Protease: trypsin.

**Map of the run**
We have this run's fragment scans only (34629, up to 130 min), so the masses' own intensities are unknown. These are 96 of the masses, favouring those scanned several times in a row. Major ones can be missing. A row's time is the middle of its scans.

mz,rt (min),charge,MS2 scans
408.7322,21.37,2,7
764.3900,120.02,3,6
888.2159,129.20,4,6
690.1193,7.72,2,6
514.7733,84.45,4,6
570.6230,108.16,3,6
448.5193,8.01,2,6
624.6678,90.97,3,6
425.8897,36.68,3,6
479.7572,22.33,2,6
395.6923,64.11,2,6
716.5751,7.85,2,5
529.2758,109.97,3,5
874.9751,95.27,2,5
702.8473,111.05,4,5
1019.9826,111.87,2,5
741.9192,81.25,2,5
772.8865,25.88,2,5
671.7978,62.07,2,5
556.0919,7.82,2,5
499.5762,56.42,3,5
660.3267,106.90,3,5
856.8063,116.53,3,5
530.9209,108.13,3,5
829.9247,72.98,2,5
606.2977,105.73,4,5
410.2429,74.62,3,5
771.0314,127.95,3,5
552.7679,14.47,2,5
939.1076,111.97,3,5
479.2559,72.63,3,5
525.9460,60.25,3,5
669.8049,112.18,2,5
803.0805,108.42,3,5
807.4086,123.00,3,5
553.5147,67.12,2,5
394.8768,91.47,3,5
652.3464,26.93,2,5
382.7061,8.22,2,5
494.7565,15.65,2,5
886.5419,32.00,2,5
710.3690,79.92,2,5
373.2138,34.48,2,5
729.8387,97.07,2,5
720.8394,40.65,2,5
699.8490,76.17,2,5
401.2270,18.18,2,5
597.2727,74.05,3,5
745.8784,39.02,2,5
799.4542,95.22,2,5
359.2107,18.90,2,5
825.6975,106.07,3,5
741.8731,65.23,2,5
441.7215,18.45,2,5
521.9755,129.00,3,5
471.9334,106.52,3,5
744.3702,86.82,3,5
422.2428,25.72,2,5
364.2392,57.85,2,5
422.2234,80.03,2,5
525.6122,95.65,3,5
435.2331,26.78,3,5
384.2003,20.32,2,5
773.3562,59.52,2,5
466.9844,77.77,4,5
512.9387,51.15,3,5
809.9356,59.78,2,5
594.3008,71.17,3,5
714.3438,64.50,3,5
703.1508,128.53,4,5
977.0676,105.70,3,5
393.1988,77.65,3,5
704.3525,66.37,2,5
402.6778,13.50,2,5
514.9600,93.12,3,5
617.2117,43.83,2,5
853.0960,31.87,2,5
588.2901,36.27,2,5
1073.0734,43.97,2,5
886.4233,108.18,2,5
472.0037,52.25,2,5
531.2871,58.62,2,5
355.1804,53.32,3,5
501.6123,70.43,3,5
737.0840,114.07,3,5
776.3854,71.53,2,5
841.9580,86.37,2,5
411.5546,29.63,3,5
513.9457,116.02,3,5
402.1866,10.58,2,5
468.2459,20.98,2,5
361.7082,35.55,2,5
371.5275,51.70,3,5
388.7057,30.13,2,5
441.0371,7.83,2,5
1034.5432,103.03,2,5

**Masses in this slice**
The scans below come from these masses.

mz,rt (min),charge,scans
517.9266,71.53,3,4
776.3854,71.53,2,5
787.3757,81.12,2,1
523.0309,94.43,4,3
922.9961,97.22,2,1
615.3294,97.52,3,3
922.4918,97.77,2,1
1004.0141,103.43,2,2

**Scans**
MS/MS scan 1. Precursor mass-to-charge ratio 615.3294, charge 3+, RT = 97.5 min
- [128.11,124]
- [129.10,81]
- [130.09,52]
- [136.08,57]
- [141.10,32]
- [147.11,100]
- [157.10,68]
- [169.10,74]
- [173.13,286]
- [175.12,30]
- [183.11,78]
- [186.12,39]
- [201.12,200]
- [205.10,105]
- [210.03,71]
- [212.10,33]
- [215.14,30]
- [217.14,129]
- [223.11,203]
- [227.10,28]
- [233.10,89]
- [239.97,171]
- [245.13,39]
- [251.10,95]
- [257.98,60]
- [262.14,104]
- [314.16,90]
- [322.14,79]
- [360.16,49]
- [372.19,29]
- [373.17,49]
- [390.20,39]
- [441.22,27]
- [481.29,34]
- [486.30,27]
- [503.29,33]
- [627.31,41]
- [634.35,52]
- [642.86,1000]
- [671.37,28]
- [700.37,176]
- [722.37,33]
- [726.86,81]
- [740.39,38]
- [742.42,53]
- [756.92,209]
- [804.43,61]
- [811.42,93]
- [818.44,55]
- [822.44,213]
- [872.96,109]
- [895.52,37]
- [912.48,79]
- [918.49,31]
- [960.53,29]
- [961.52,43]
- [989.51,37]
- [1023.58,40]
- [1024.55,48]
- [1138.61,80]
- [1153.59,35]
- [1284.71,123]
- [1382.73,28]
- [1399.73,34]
Fragment ions: [(147.11, "y(1) +K"), (262.14, "y(2) +D"), (390.20, "y(3) +Q"), (503.29, "y(4) +I"), (804.43, "y(7) +PGF"), (960.53, "y(8) +R"), (1284.71, "y(11) +PNI"), (642.86, "y(11) 2+"), (1399.73, "y(12) +D"), (700.37, "y(12) 2+"), (756.92, "y(13) 2+ +L"), (822.44, "y(14) 2+ +M"), (872.96, "y(15) 2+ +T"), (201.12, "b(2) +VT"), (129.10, "y(1)-H2O"), (130.09, "y(1)-NH3"), (372.19, "y(3)-H2O"), (373.17, "y(3)-NH3"), (634.35, "y(11)-NH3 2+"), (183.11, "b(2)-H2O"), (314.16, "b(3)-H2O"), (173.13, "a(2)"), (205.10, "internal-TM-CO"), (212.10, "internal-PN"), (217.14, "internal-ML-CO"), (233.10, "internal-TM"), (245.13, "internal-ML"), (360.16, "internal-MLD"), (481.29, "internal-PNIR")]
Hits:
#1 VTMLDPNIRPGFIQDK	99%

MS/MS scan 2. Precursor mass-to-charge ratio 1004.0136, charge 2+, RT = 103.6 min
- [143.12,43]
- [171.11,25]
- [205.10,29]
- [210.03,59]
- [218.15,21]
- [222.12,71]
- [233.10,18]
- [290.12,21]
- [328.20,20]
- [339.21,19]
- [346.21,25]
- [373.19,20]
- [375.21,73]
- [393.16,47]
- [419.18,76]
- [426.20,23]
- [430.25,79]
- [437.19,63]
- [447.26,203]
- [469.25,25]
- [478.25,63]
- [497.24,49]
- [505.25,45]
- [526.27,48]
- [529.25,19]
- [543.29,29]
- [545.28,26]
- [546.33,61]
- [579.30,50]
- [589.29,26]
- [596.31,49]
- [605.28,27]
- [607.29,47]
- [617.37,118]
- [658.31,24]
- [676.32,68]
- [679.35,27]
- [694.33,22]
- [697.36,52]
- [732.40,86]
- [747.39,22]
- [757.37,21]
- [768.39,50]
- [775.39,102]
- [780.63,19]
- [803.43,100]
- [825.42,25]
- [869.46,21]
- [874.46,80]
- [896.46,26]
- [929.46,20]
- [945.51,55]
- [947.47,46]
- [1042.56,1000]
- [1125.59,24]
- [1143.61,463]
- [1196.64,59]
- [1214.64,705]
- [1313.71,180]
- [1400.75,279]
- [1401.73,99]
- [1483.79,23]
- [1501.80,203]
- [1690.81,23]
Fragment ions: [(218.15, "y(2) +AK"), (346.21, "y(3) +Q"), (447.26, "y(4) +T"), (546.33, "y(5) +V"), (617.37, "y(6) +A"), (732.40, "y(7) +D"), (803.43, "y(8) +A"), (874.46, "y(9) +A"), (945.51, "y(10) +A"), (1042.56, "y(11) +P"), (1143.61, "y(12) +T"), (1214.64, "y(13) +A"), (1313.71, "y(14) +V"), (1400.75, "y(15) +S"), (1501.80, "y(16) +T"), (171.11, "b(2) +GI"), (375.21, "b(4) +FG"), (607.29, "b(6) +MT"), (694.33, "b(7) +S"), (328.20, "y(3)-H2O"), (1125.59, "y(12)-H2O"), (1196.64, "y(13)-H2O"), (1483.79, "y(16)-H2O"), (589.29, "b(6)-H2O"), (676.32, "b(7)-H2O"), (775.39, "b(8)-H2O"), (947.47, "b(10)-H2O"), (143.12, "a(2)"), (579.30, "a(6)"), (205.10, "internal-FG"), (233.10, "internal-MT"), (290.12, "internal-GMT"), (426.20, "internal-PAAAD"), (437.19, "internal-FGMT"), (497.24, "internal-PAAADA")]
Hits:
#1 GIFGMTSVATPAAADAVTQAK	99%

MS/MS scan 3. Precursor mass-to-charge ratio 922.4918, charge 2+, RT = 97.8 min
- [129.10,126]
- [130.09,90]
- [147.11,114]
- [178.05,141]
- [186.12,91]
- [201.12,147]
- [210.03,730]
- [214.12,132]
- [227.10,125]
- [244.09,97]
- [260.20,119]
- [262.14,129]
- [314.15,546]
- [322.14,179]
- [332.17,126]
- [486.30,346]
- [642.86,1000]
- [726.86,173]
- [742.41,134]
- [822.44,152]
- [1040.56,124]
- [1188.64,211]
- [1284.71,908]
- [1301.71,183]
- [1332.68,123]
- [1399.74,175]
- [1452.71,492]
The same neutral mass as scan 1, in a different charge state and at about the same time. Recurring here: that scan's b(2), y(1), y(2), y(11), y(11) 2+, y(12) and y(14) 2+.
Fragment ions: [(147.11, "y(1) +K"), (262.14, "y(2) +D"), (1284.71, "y(11)"), (642.86, "y(11) 2+"), (1399.74, "y(12) +D"), (822.44, "y(14) 2+ +ML"), (201.12, "b(2) +VT"), (332.17, "b(3) +M"), (1040.56, "b(9)"), (129.10, "y(1)-H2O"), (130.09, "y(1)-NH3"), (314.15, "b(3)-H2O"), (244.09, "internal-QD")]
Hits:
#1 VTMLDPNIRPGFIQDK	90%
Probable second peptide in the scan: VADQKLDAFIAANPELK (2+, m/z 922.00): y(2) 260.20, y(4) 486.30, y(7) 742.41, y(11) 1188.64, y(12) 1301.71

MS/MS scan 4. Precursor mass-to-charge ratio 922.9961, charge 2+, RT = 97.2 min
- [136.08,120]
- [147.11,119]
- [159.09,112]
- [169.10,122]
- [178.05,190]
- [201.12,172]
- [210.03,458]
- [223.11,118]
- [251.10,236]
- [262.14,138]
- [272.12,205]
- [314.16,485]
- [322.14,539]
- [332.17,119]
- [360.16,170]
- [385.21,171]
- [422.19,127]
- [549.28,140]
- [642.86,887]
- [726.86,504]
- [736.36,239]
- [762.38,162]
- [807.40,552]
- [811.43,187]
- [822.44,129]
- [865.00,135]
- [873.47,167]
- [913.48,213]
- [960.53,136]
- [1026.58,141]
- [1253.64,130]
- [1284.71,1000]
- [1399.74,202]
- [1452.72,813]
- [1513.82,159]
Fragment ions: [(147.11, "y(1) +K"), (262.14, "y(2) +D"), (960.53, "y(8)"), (1284.71, "y(11) +PNI"), (642.86, "y(11) 2+"), (1399.74, "y(12) +D"), (822.44, "y(14) 2+ +ML"), (201.12, "b(2) +VT"), (332.17, "b(3) +M"), (314.16, "b(3)-H2O"), (913.48, "precursor-H2O 2+"), (360.16, "internal-MLD")]
Hits:
#1 VTMLDPNIRPGFIQDK with an M+1 precursor	90%

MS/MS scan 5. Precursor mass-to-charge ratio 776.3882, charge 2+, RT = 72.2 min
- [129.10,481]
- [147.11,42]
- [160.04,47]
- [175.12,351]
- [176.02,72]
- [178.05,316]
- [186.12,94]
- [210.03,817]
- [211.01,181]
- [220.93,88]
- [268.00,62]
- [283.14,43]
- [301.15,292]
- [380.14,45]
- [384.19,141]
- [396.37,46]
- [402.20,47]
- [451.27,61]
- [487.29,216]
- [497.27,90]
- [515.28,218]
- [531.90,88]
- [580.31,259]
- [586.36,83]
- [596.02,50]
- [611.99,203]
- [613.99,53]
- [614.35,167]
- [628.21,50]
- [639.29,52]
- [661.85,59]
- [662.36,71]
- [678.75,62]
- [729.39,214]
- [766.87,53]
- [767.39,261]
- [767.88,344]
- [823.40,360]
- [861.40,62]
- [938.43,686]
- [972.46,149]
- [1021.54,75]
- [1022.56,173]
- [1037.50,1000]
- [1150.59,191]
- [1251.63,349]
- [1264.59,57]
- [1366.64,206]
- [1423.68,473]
Fragment ions: [(175.12, "y(1) +R"), (451.27, "y(3) +YI"), (580.31, "y(4) +E"), (823.40, "y(6) +QD"), (938.43, "y(7) +D"), (1037.50, "y(8) +V"), (1150.59, "y(9) +I"), (1251.63, "y(10) +T"), (1366.64, "y(11) +D"), (1423.68, "y(12) +G"), (186.12, "b(2) +KG"), (301.15, "b(3) +D"), (402.20, "b(4) +T"), (515.28, "b(5) +I"), (614.35, "b(6) +V"), (729.39, "b(7) +D"), (972.46, "b(9) +QD"), (1264.59, "b(11) +EY"), (283.14, "b(3)-H2O"), (384.19, "b(4)-H2O"), (497.27, "b(5)-H2O"), (487.29, "a(5)"), (586.36, "a(6)"), (767.39, "precursor-H2O 2+"), (767.88, "precursor-NH3 2+")]
Hits:
#1 KGDTIVDQDEYIR	99%

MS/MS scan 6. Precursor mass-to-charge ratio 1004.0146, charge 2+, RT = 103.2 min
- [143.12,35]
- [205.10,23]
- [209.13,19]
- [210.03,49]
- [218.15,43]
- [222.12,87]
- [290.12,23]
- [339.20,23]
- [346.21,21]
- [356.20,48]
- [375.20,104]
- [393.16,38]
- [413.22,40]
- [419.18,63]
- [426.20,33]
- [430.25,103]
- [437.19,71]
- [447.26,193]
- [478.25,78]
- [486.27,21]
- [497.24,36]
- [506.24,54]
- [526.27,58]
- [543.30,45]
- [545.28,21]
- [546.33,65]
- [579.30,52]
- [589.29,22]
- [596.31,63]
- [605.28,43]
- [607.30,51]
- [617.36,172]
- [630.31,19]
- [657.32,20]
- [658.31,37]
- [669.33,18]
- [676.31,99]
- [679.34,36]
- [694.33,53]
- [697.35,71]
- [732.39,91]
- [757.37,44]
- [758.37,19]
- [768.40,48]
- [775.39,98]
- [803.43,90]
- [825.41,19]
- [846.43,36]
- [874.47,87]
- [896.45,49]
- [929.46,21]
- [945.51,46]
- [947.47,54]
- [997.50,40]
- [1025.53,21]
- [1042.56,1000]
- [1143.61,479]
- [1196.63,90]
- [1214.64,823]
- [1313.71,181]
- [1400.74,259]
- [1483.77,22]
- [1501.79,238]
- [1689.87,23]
The same precursor as scan 2 and at about the same time. The peaks in common include that scan's y(9), y(10), y(11), y(12), y(13), y(14), y(15) and y(16).
Fragment ions: [(218.15, "y(2) +AK"), (346.21, "y(3) +Q"), (447.26, "y(4) +T"), (546.33, "y(5) +V"), (617.36, "y(6) +A"), (732.39, "y(7) +D"), (803.43, "y(8) +A"), (874.47, "y(9) +A"), (945.51, "y(10) +A"), (1042.56, "y(11) +P"), (1143.61, "y(12) +T"), (1214.64, "y(13) +A"), (1313.71, "y(14) +V"), (1400.74, "y(15) +S"), (1501.79, "y(16) +T"), (1689.87, "y(18) +GM"), (375.20, "b(4)"), (506.24, "b(5) +M"), (607.30, "b(6) +T"), (1025.53, "y(11)-NH3"), (1196.63, "y(13)-H2O"), (1483.77, "y(16)-H2O"), (589.29, "b(6)-H2O"), (676.31, "b(7)-H2O"), (775.39, "b(8)-H2O"), (846.43, "b(9)-H2O"), (947.47, "b(10)-H2O"), (143.12, "a(2)"), (579.30, "a(6)"), (205.10, "internal-FG"), (290.12, "internal-GMT"), (426.20, "internal-PAAAD"), (437.19, "internal-FGMT"), (497.24, "internal-PAAADA")]
Hits:
#1 GIFGMTSVATPAAADAVTQAK	99%

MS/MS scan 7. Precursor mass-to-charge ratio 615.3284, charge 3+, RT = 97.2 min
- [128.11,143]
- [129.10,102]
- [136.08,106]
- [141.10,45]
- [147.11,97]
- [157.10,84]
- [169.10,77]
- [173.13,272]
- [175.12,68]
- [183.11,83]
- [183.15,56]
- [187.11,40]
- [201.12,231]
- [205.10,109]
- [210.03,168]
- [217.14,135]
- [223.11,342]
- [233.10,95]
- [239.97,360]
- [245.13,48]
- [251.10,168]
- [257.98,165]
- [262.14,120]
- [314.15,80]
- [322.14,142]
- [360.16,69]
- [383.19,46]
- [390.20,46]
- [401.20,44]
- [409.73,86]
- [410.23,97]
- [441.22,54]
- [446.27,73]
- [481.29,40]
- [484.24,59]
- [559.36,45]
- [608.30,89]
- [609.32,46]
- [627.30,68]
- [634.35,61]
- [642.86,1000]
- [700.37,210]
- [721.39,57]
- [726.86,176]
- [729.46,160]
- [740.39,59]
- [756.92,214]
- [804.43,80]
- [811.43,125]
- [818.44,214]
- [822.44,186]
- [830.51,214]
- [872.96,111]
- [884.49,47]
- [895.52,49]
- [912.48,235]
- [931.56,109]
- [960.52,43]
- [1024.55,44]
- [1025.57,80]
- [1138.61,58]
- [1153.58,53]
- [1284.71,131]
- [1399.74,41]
Same precursor as scan 1 and at about the same time. The peaks in common include that scan's y(8), y(11), y(11) 2+, y(12), y(12) 2+, y(13) 2+, y(14) 2+ and y(15) 2+.
Fragment ions: [(147.11, "y(1) +K"), (262.14, "y(2) +D"), (390.20, "y(3) +Q"), (804.43, "y(7)"), (960.52, "y(8) +R"), (1284.71, "y(11) +PNI"), (642.86, "y(11) 2+"), (1399.74, "y(12) +D"), (700.37, "y(12) 2+"), (756.92, "y(13) 2+ +L"), (822.44, "y(14) 2+ +M"), (872.96, "y(15) 2+ +T"), (201.12, "b(2) +VT"), (129.10, "y(1)-H2O"), (634.35, "y(11)-NH3 2+"), (183.11, "b(2)-H2O"), (314.15, "b(3)-H2O"), (173.13, "a(2)"), (360.16, "internal-MLD"), (481.29, "internal-PNIR")]
Hits:
#1 VTMLDPNIRPGFIQDK	99%
Probable second peptide in the scan: ADLTTLGIAVTR (2+, m/z 615.86): y(1) 175.12, b(4) 401.20, y(4) 446.27, y(5) 559.36, y(7) 729.46, y(8) 830.51, y(9) 931.56

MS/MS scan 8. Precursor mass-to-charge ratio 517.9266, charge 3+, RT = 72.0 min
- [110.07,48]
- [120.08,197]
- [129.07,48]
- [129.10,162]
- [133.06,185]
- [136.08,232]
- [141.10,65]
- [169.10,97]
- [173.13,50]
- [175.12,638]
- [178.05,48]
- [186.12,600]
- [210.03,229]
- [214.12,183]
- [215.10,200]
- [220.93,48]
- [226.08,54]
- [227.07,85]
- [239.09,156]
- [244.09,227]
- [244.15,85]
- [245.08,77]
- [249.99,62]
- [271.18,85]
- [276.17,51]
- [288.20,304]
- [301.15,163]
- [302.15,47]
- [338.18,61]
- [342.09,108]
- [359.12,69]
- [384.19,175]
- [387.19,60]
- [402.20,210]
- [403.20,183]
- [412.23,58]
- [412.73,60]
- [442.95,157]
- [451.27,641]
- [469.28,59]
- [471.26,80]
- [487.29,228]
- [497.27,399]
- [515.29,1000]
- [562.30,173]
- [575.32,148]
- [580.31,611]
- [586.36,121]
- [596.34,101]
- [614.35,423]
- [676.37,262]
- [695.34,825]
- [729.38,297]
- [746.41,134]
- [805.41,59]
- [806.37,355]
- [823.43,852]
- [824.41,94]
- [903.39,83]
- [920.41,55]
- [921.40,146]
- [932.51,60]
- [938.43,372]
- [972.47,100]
Same neutral mass as scan 5, in a different charge state and at about the same time. The peaks in common include that scan's b(5), b(6), b(7), b(9), y(1), y(3), y(4) and y(7).
Fragment ions: [(175.12, "y(1) +R"), (288.20, "y(2) +I"), (451.27, "y(3) +Y"), (580.31, "y(4) +E"), (695.34, "y(5) +D"), (938.43, "y(7) +DQ"), (186.12, "b(2) +KG"), (301.15, "b(3) +D"), (402.20, "b(4) +T"), (515.29, "b(5) +I"), (614.35, "b(6) +V"), (729.38, "b(7) +D"), (972.47, "b(9) +QD"), (271.18, "y(2)-NH3"), (562.30, "y(4)-H2O"), (806.37, "y(6)-NH3"), (403.20, "y(6)-H2O 2+"), (920.41, "y(7)-H2O"), (921.40, "y(7)-NH3"), (169.10, "b(2)-NH3"), (384.19, "b(4)-H2O"), (497.27, "b(5)-H2O"), (596.34, "b(6)-H2O"), (487.29, "a(5)"), (586.36, "a(6)"), (215.10, "internal-VD"), (227.07, "internal-DE-H2O"), (244.09, "internal-DQ"), (245.08, "internal-DE"), (359.12, "internal-DQD"), (387.19, "internal-GDTI"), (136.08, "immonium Y")]
Hits:
#1 KGDTIVDQDEYIR	99%

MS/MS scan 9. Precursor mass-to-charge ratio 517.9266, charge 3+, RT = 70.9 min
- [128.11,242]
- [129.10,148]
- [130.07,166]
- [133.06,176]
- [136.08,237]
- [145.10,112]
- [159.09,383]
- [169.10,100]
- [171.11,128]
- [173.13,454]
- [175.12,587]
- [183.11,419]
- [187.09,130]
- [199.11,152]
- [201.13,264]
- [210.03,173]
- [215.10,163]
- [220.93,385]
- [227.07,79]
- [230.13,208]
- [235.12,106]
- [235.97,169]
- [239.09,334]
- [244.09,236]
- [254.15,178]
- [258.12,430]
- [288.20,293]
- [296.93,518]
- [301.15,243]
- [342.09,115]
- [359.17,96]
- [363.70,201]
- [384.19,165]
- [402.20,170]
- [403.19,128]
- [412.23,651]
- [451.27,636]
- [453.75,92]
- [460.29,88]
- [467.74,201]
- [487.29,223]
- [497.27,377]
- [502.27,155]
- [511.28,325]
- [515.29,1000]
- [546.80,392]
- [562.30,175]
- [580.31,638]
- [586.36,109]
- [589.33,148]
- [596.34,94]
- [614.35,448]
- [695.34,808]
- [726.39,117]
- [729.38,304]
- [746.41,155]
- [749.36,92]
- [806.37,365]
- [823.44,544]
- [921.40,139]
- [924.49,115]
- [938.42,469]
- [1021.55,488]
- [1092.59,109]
Same precursor as scan 8. Recurring here: scan 8's b(6), b(7), y(1), y(2), y(3), y(4), y(5) and y(7).
Fragment ions: [(175.12, "y(1) +R"), (288.20, "y(2) +I"), (451.27, "y(3) +Y"), (580.31, "y(4) +E"), (695.34, "y(5) +D"), (938.42, "y(7) +DQ"), (301.15, "b(3) +KGD"), (402.20, "b(4) +T"), (515.29, "b(5) +I"), (614.35, "b(6) +V"), (729.38, "b(7) +D"), (562.30, "y(4)-H2O"), (806.37, "y(6)-NH3"), (403.19, "y(6)-H2O 2+"), (921.40, "y(7)-NH3"), (169.10, "b(2)-NH3"), (384.19, "b(4)-H2O"), (497.27, "b(5)-H2O"), (596.34, "b(6)-H2O"), (487.29, "a(5)"), (586.36, "a(6)"), (215.10, "internal-VD"), (244.09, "internal-DQ"), (136.08, "immonium Y")]
Hits:
#1 KGDTIVDQDEYIR	99%
Probable second peptide in the scan: VTAWAPTPHETIAR (3+, m/z 517.28): b(2) 201.13, y(4) 460.29, y(5) 589.33, y(6) 726.39, y(8) 924.49, y(9) 1021.55, y(10) 1092.59

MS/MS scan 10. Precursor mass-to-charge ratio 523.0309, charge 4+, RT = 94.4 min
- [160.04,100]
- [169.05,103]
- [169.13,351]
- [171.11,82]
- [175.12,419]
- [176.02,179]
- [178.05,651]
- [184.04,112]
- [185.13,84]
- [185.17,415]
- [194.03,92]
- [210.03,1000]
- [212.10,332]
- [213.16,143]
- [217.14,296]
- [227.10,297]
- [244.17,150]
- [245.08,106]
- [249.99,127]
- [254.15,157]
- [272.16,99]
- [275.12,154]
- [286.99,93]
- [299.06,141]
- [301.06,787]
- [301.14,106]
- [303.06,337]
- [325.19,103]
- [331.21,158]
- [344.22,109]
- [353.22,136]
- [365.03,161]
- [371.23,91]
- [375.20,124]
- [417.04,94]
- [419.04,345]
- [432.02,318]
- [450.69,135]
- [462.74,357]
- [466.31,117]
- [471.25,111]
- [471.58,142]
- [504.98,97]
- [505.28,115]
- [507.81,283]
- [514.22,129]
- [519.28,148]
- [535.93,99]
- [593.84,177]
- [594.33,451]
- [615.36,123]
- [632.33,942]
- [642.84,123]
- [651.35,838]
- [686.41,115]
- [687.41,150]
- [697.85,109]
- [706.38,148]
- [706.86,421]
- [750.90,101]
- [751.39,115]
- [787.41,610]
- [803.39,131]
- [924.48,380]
Fragment ions: [(175.12, "y(1) +R"), (331.21, "y(3) +GV"), (615.36, "y(7)"), (787.41, "y(9) +GD"), (924.48, "y(10) +H"), (462.74, "y(10) 2+"), (519.28, "y(11) 2+ +I"), (632.33, "y(13) 2+ +PE"), (697.85, "y(14) 2+ +M"), (803.39, "y(16) 2+ +PN"), (535.93, "y(16) 3+"), (213.16, "b(2) +IV"), (371.23, "b(4) +GT"), (353.22, "b(4)-H2O"), (466.31, "b(5)-H2O"), (642.84, "b(12)-H2O 2+"), (185.17, "a(2)"), (254.15, "internal-GTI-H2O"), (272.16, "internal-GTI"), (325.19, "internal-IPN")]
Hits:
#1 IVGTIPNMPEIHGDGAGVGVR	90%

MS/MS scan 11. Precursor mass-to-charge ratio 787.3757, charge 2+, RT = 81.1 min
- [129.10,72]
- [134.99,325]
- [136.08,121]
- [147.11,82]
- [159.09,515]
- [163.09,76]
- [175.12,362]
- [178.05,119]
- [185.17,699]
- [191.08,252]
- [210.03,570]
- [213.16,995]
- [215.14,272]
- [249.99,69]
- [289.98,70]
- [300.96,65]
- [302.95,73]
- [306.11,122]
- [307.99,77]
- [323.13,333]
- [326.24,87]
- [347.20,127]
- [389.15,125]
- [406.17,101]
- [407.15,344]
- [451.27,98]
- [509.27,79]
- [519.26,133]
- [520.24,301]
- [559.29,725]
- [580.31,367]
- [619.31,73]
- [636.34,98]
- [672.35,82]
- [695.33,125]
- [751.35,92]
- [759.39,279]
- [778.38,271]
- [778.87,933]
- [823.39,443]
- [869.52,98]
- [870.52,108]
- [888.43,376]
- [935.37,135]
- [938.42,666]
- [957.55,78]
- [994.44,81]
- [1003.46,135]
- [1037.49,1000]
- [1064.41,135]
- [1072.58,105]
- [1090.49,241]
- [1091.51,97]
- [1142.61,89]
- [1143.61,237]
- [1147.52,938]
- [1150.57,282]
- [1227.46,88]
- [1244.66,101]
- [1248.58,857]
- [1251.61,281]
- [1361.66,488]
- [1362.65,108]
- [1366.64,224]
Compared with scan 5, this peptide measures about 21.98 Da heavier. The peaks in common include scan 5's y(1), y(3), y(4), y(6), y(7), y(8), y(9) and y(10). Shifted by that mass: that scan's b(3) to 323.13, b(6) to 636.34, b(7) to 751.35, b(9) to 994.44.
Fragment ions: [(175.12, "y(1) +R"), (451.27, "y(3) +YI"), (580.31, "y(4) +E"), (695.33, "y(5) +D"), (823.39, "y(6) +Q"), (938.42, "y(7) +D"), (1037.49, "y(8) +V"), (1150.57, "y(9) +I"), (1251.61, "y(10) +T"), (323.13, "b(3) +KGD(+21.98)"), (636.34, "b(6) +TIV"), (751.35, "b(7) +D"), (994.44, "b(9) +QD"), (306.11, "b(3)-NH3"), (406.17, "b(4)-H2O"), (407.15, "b(4)-NH3"), (520.24, "b(5)-NH3"), (619.31, "b(6)-NH3"), (778.38, "precursor-H2O 2+"), (778.87, "precursor-NH3 2+"), (136.08, "immonium Y")]
Hits:
#1 KGDTIVDQDEYIR and a sodium ion in place of a proton (+21.982 Da), position not fixed by the fragments	90%

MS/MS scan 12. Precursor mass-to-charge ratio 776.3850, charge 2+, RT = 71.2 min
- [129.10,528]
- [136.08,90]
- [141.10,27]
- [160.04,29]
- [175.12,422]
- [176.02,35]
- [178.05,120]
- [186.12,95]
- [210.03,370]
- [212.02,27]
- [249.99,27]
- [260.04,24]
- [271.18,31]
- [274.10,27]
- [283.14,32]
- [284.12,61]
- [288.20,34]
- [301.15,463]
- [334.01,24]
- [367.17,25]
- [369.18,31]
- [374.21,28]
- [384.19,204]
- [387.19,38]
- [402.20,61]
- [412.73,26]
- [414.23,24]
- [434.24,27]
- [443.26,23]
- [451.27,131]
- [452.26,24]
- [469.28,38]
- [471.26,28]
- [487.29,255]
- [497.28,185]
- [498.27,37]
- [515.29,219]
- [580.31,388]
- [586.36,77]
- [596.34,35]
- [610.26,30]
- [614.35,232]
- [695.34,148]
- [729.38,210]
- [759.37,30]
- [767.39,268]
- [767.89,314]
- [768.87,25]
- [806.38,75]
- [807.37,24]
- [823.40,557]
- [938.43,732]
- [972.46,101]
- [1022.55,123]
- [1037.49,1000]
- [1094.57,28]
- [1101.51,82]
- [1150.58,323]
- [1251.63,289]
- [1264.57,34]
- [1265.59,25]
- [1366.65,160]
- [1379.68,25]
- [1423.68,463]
Same neutral mass as scan 8, in a different charge state. Shared peaks include scan 8's b(7), b(9), y(1), y(2), y(3), y(4), y(5) and y(7).
Fragment ions: [(175.12, "y(1) +R"), (288.20, "y(2) +I"), (451.27, "y(3) +Y"), (580.31, "y(4) +E"), (695.34, "y(5) +D"), (823.40, "y(6) +Q"), (938.43, "y(7) +D"), (1037.49, "y(8) +V"), (1150.58, "y(9) +I"), (1251.63, "y(10) +T"), (1366.65, "y(11) +D"), (1423.68, "y(12) +G"), (186.12, "b(2) +KG"), (301.15, "b(3) +D"), (402.20, "b(4) +T"), (515.29, "b(5) +I"), (614.35, "b(6) +V"), (729.38, "b(7) +D"), (972.46, "b(9) +QD"), (1101.51, "b(10) +E"), (1264.57, "b(11) +Y"), (271.18, "y(2)-NH3"), (434.24, "y(3)-NH3"), (283.14, "b(3)-H2O"), (284.12, "b(3)-NH3"), (384.19, "b(4)-H2O"), (497.28, "b(5)-H2O"), (596.34, "b(6)-H2O"), (374.21, "a(4)"), (487.29, "a(5)"), (586.36, "a(6)"), (767.39, "precursor-H2O 2+"), (274.10, "internal-GDT"), (387.19, "internal-GDTI"), (136.08, "immonium Y"), (767.89, "precursor-H2O 2+ isotope")]
Hits:
#1 KGDTIVDQDEYIR	99%

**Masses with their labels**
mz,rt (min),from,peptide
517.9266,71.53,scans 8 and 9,KGDTIVDQDEYIR
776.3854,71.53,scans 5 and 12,KGDTIVDQDEYIR
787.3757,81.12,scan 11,KGDTIVDQDEYIR + a sodium ion in place of a proton (+21.982 Da) (site open)
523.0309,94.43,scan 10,IVGTIPNMPEIHGDGAGVGVR
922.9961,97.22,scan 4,VTMLDPNIRPGFIQDK with an M+1 precursor
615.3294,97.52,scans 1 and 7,VTMLDPNIRPGFIQDK
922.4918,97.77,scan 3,VTMLDPNIRPGFIQDK
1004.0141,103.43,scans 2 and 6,GIFGMTSVATPAAADAVTQAK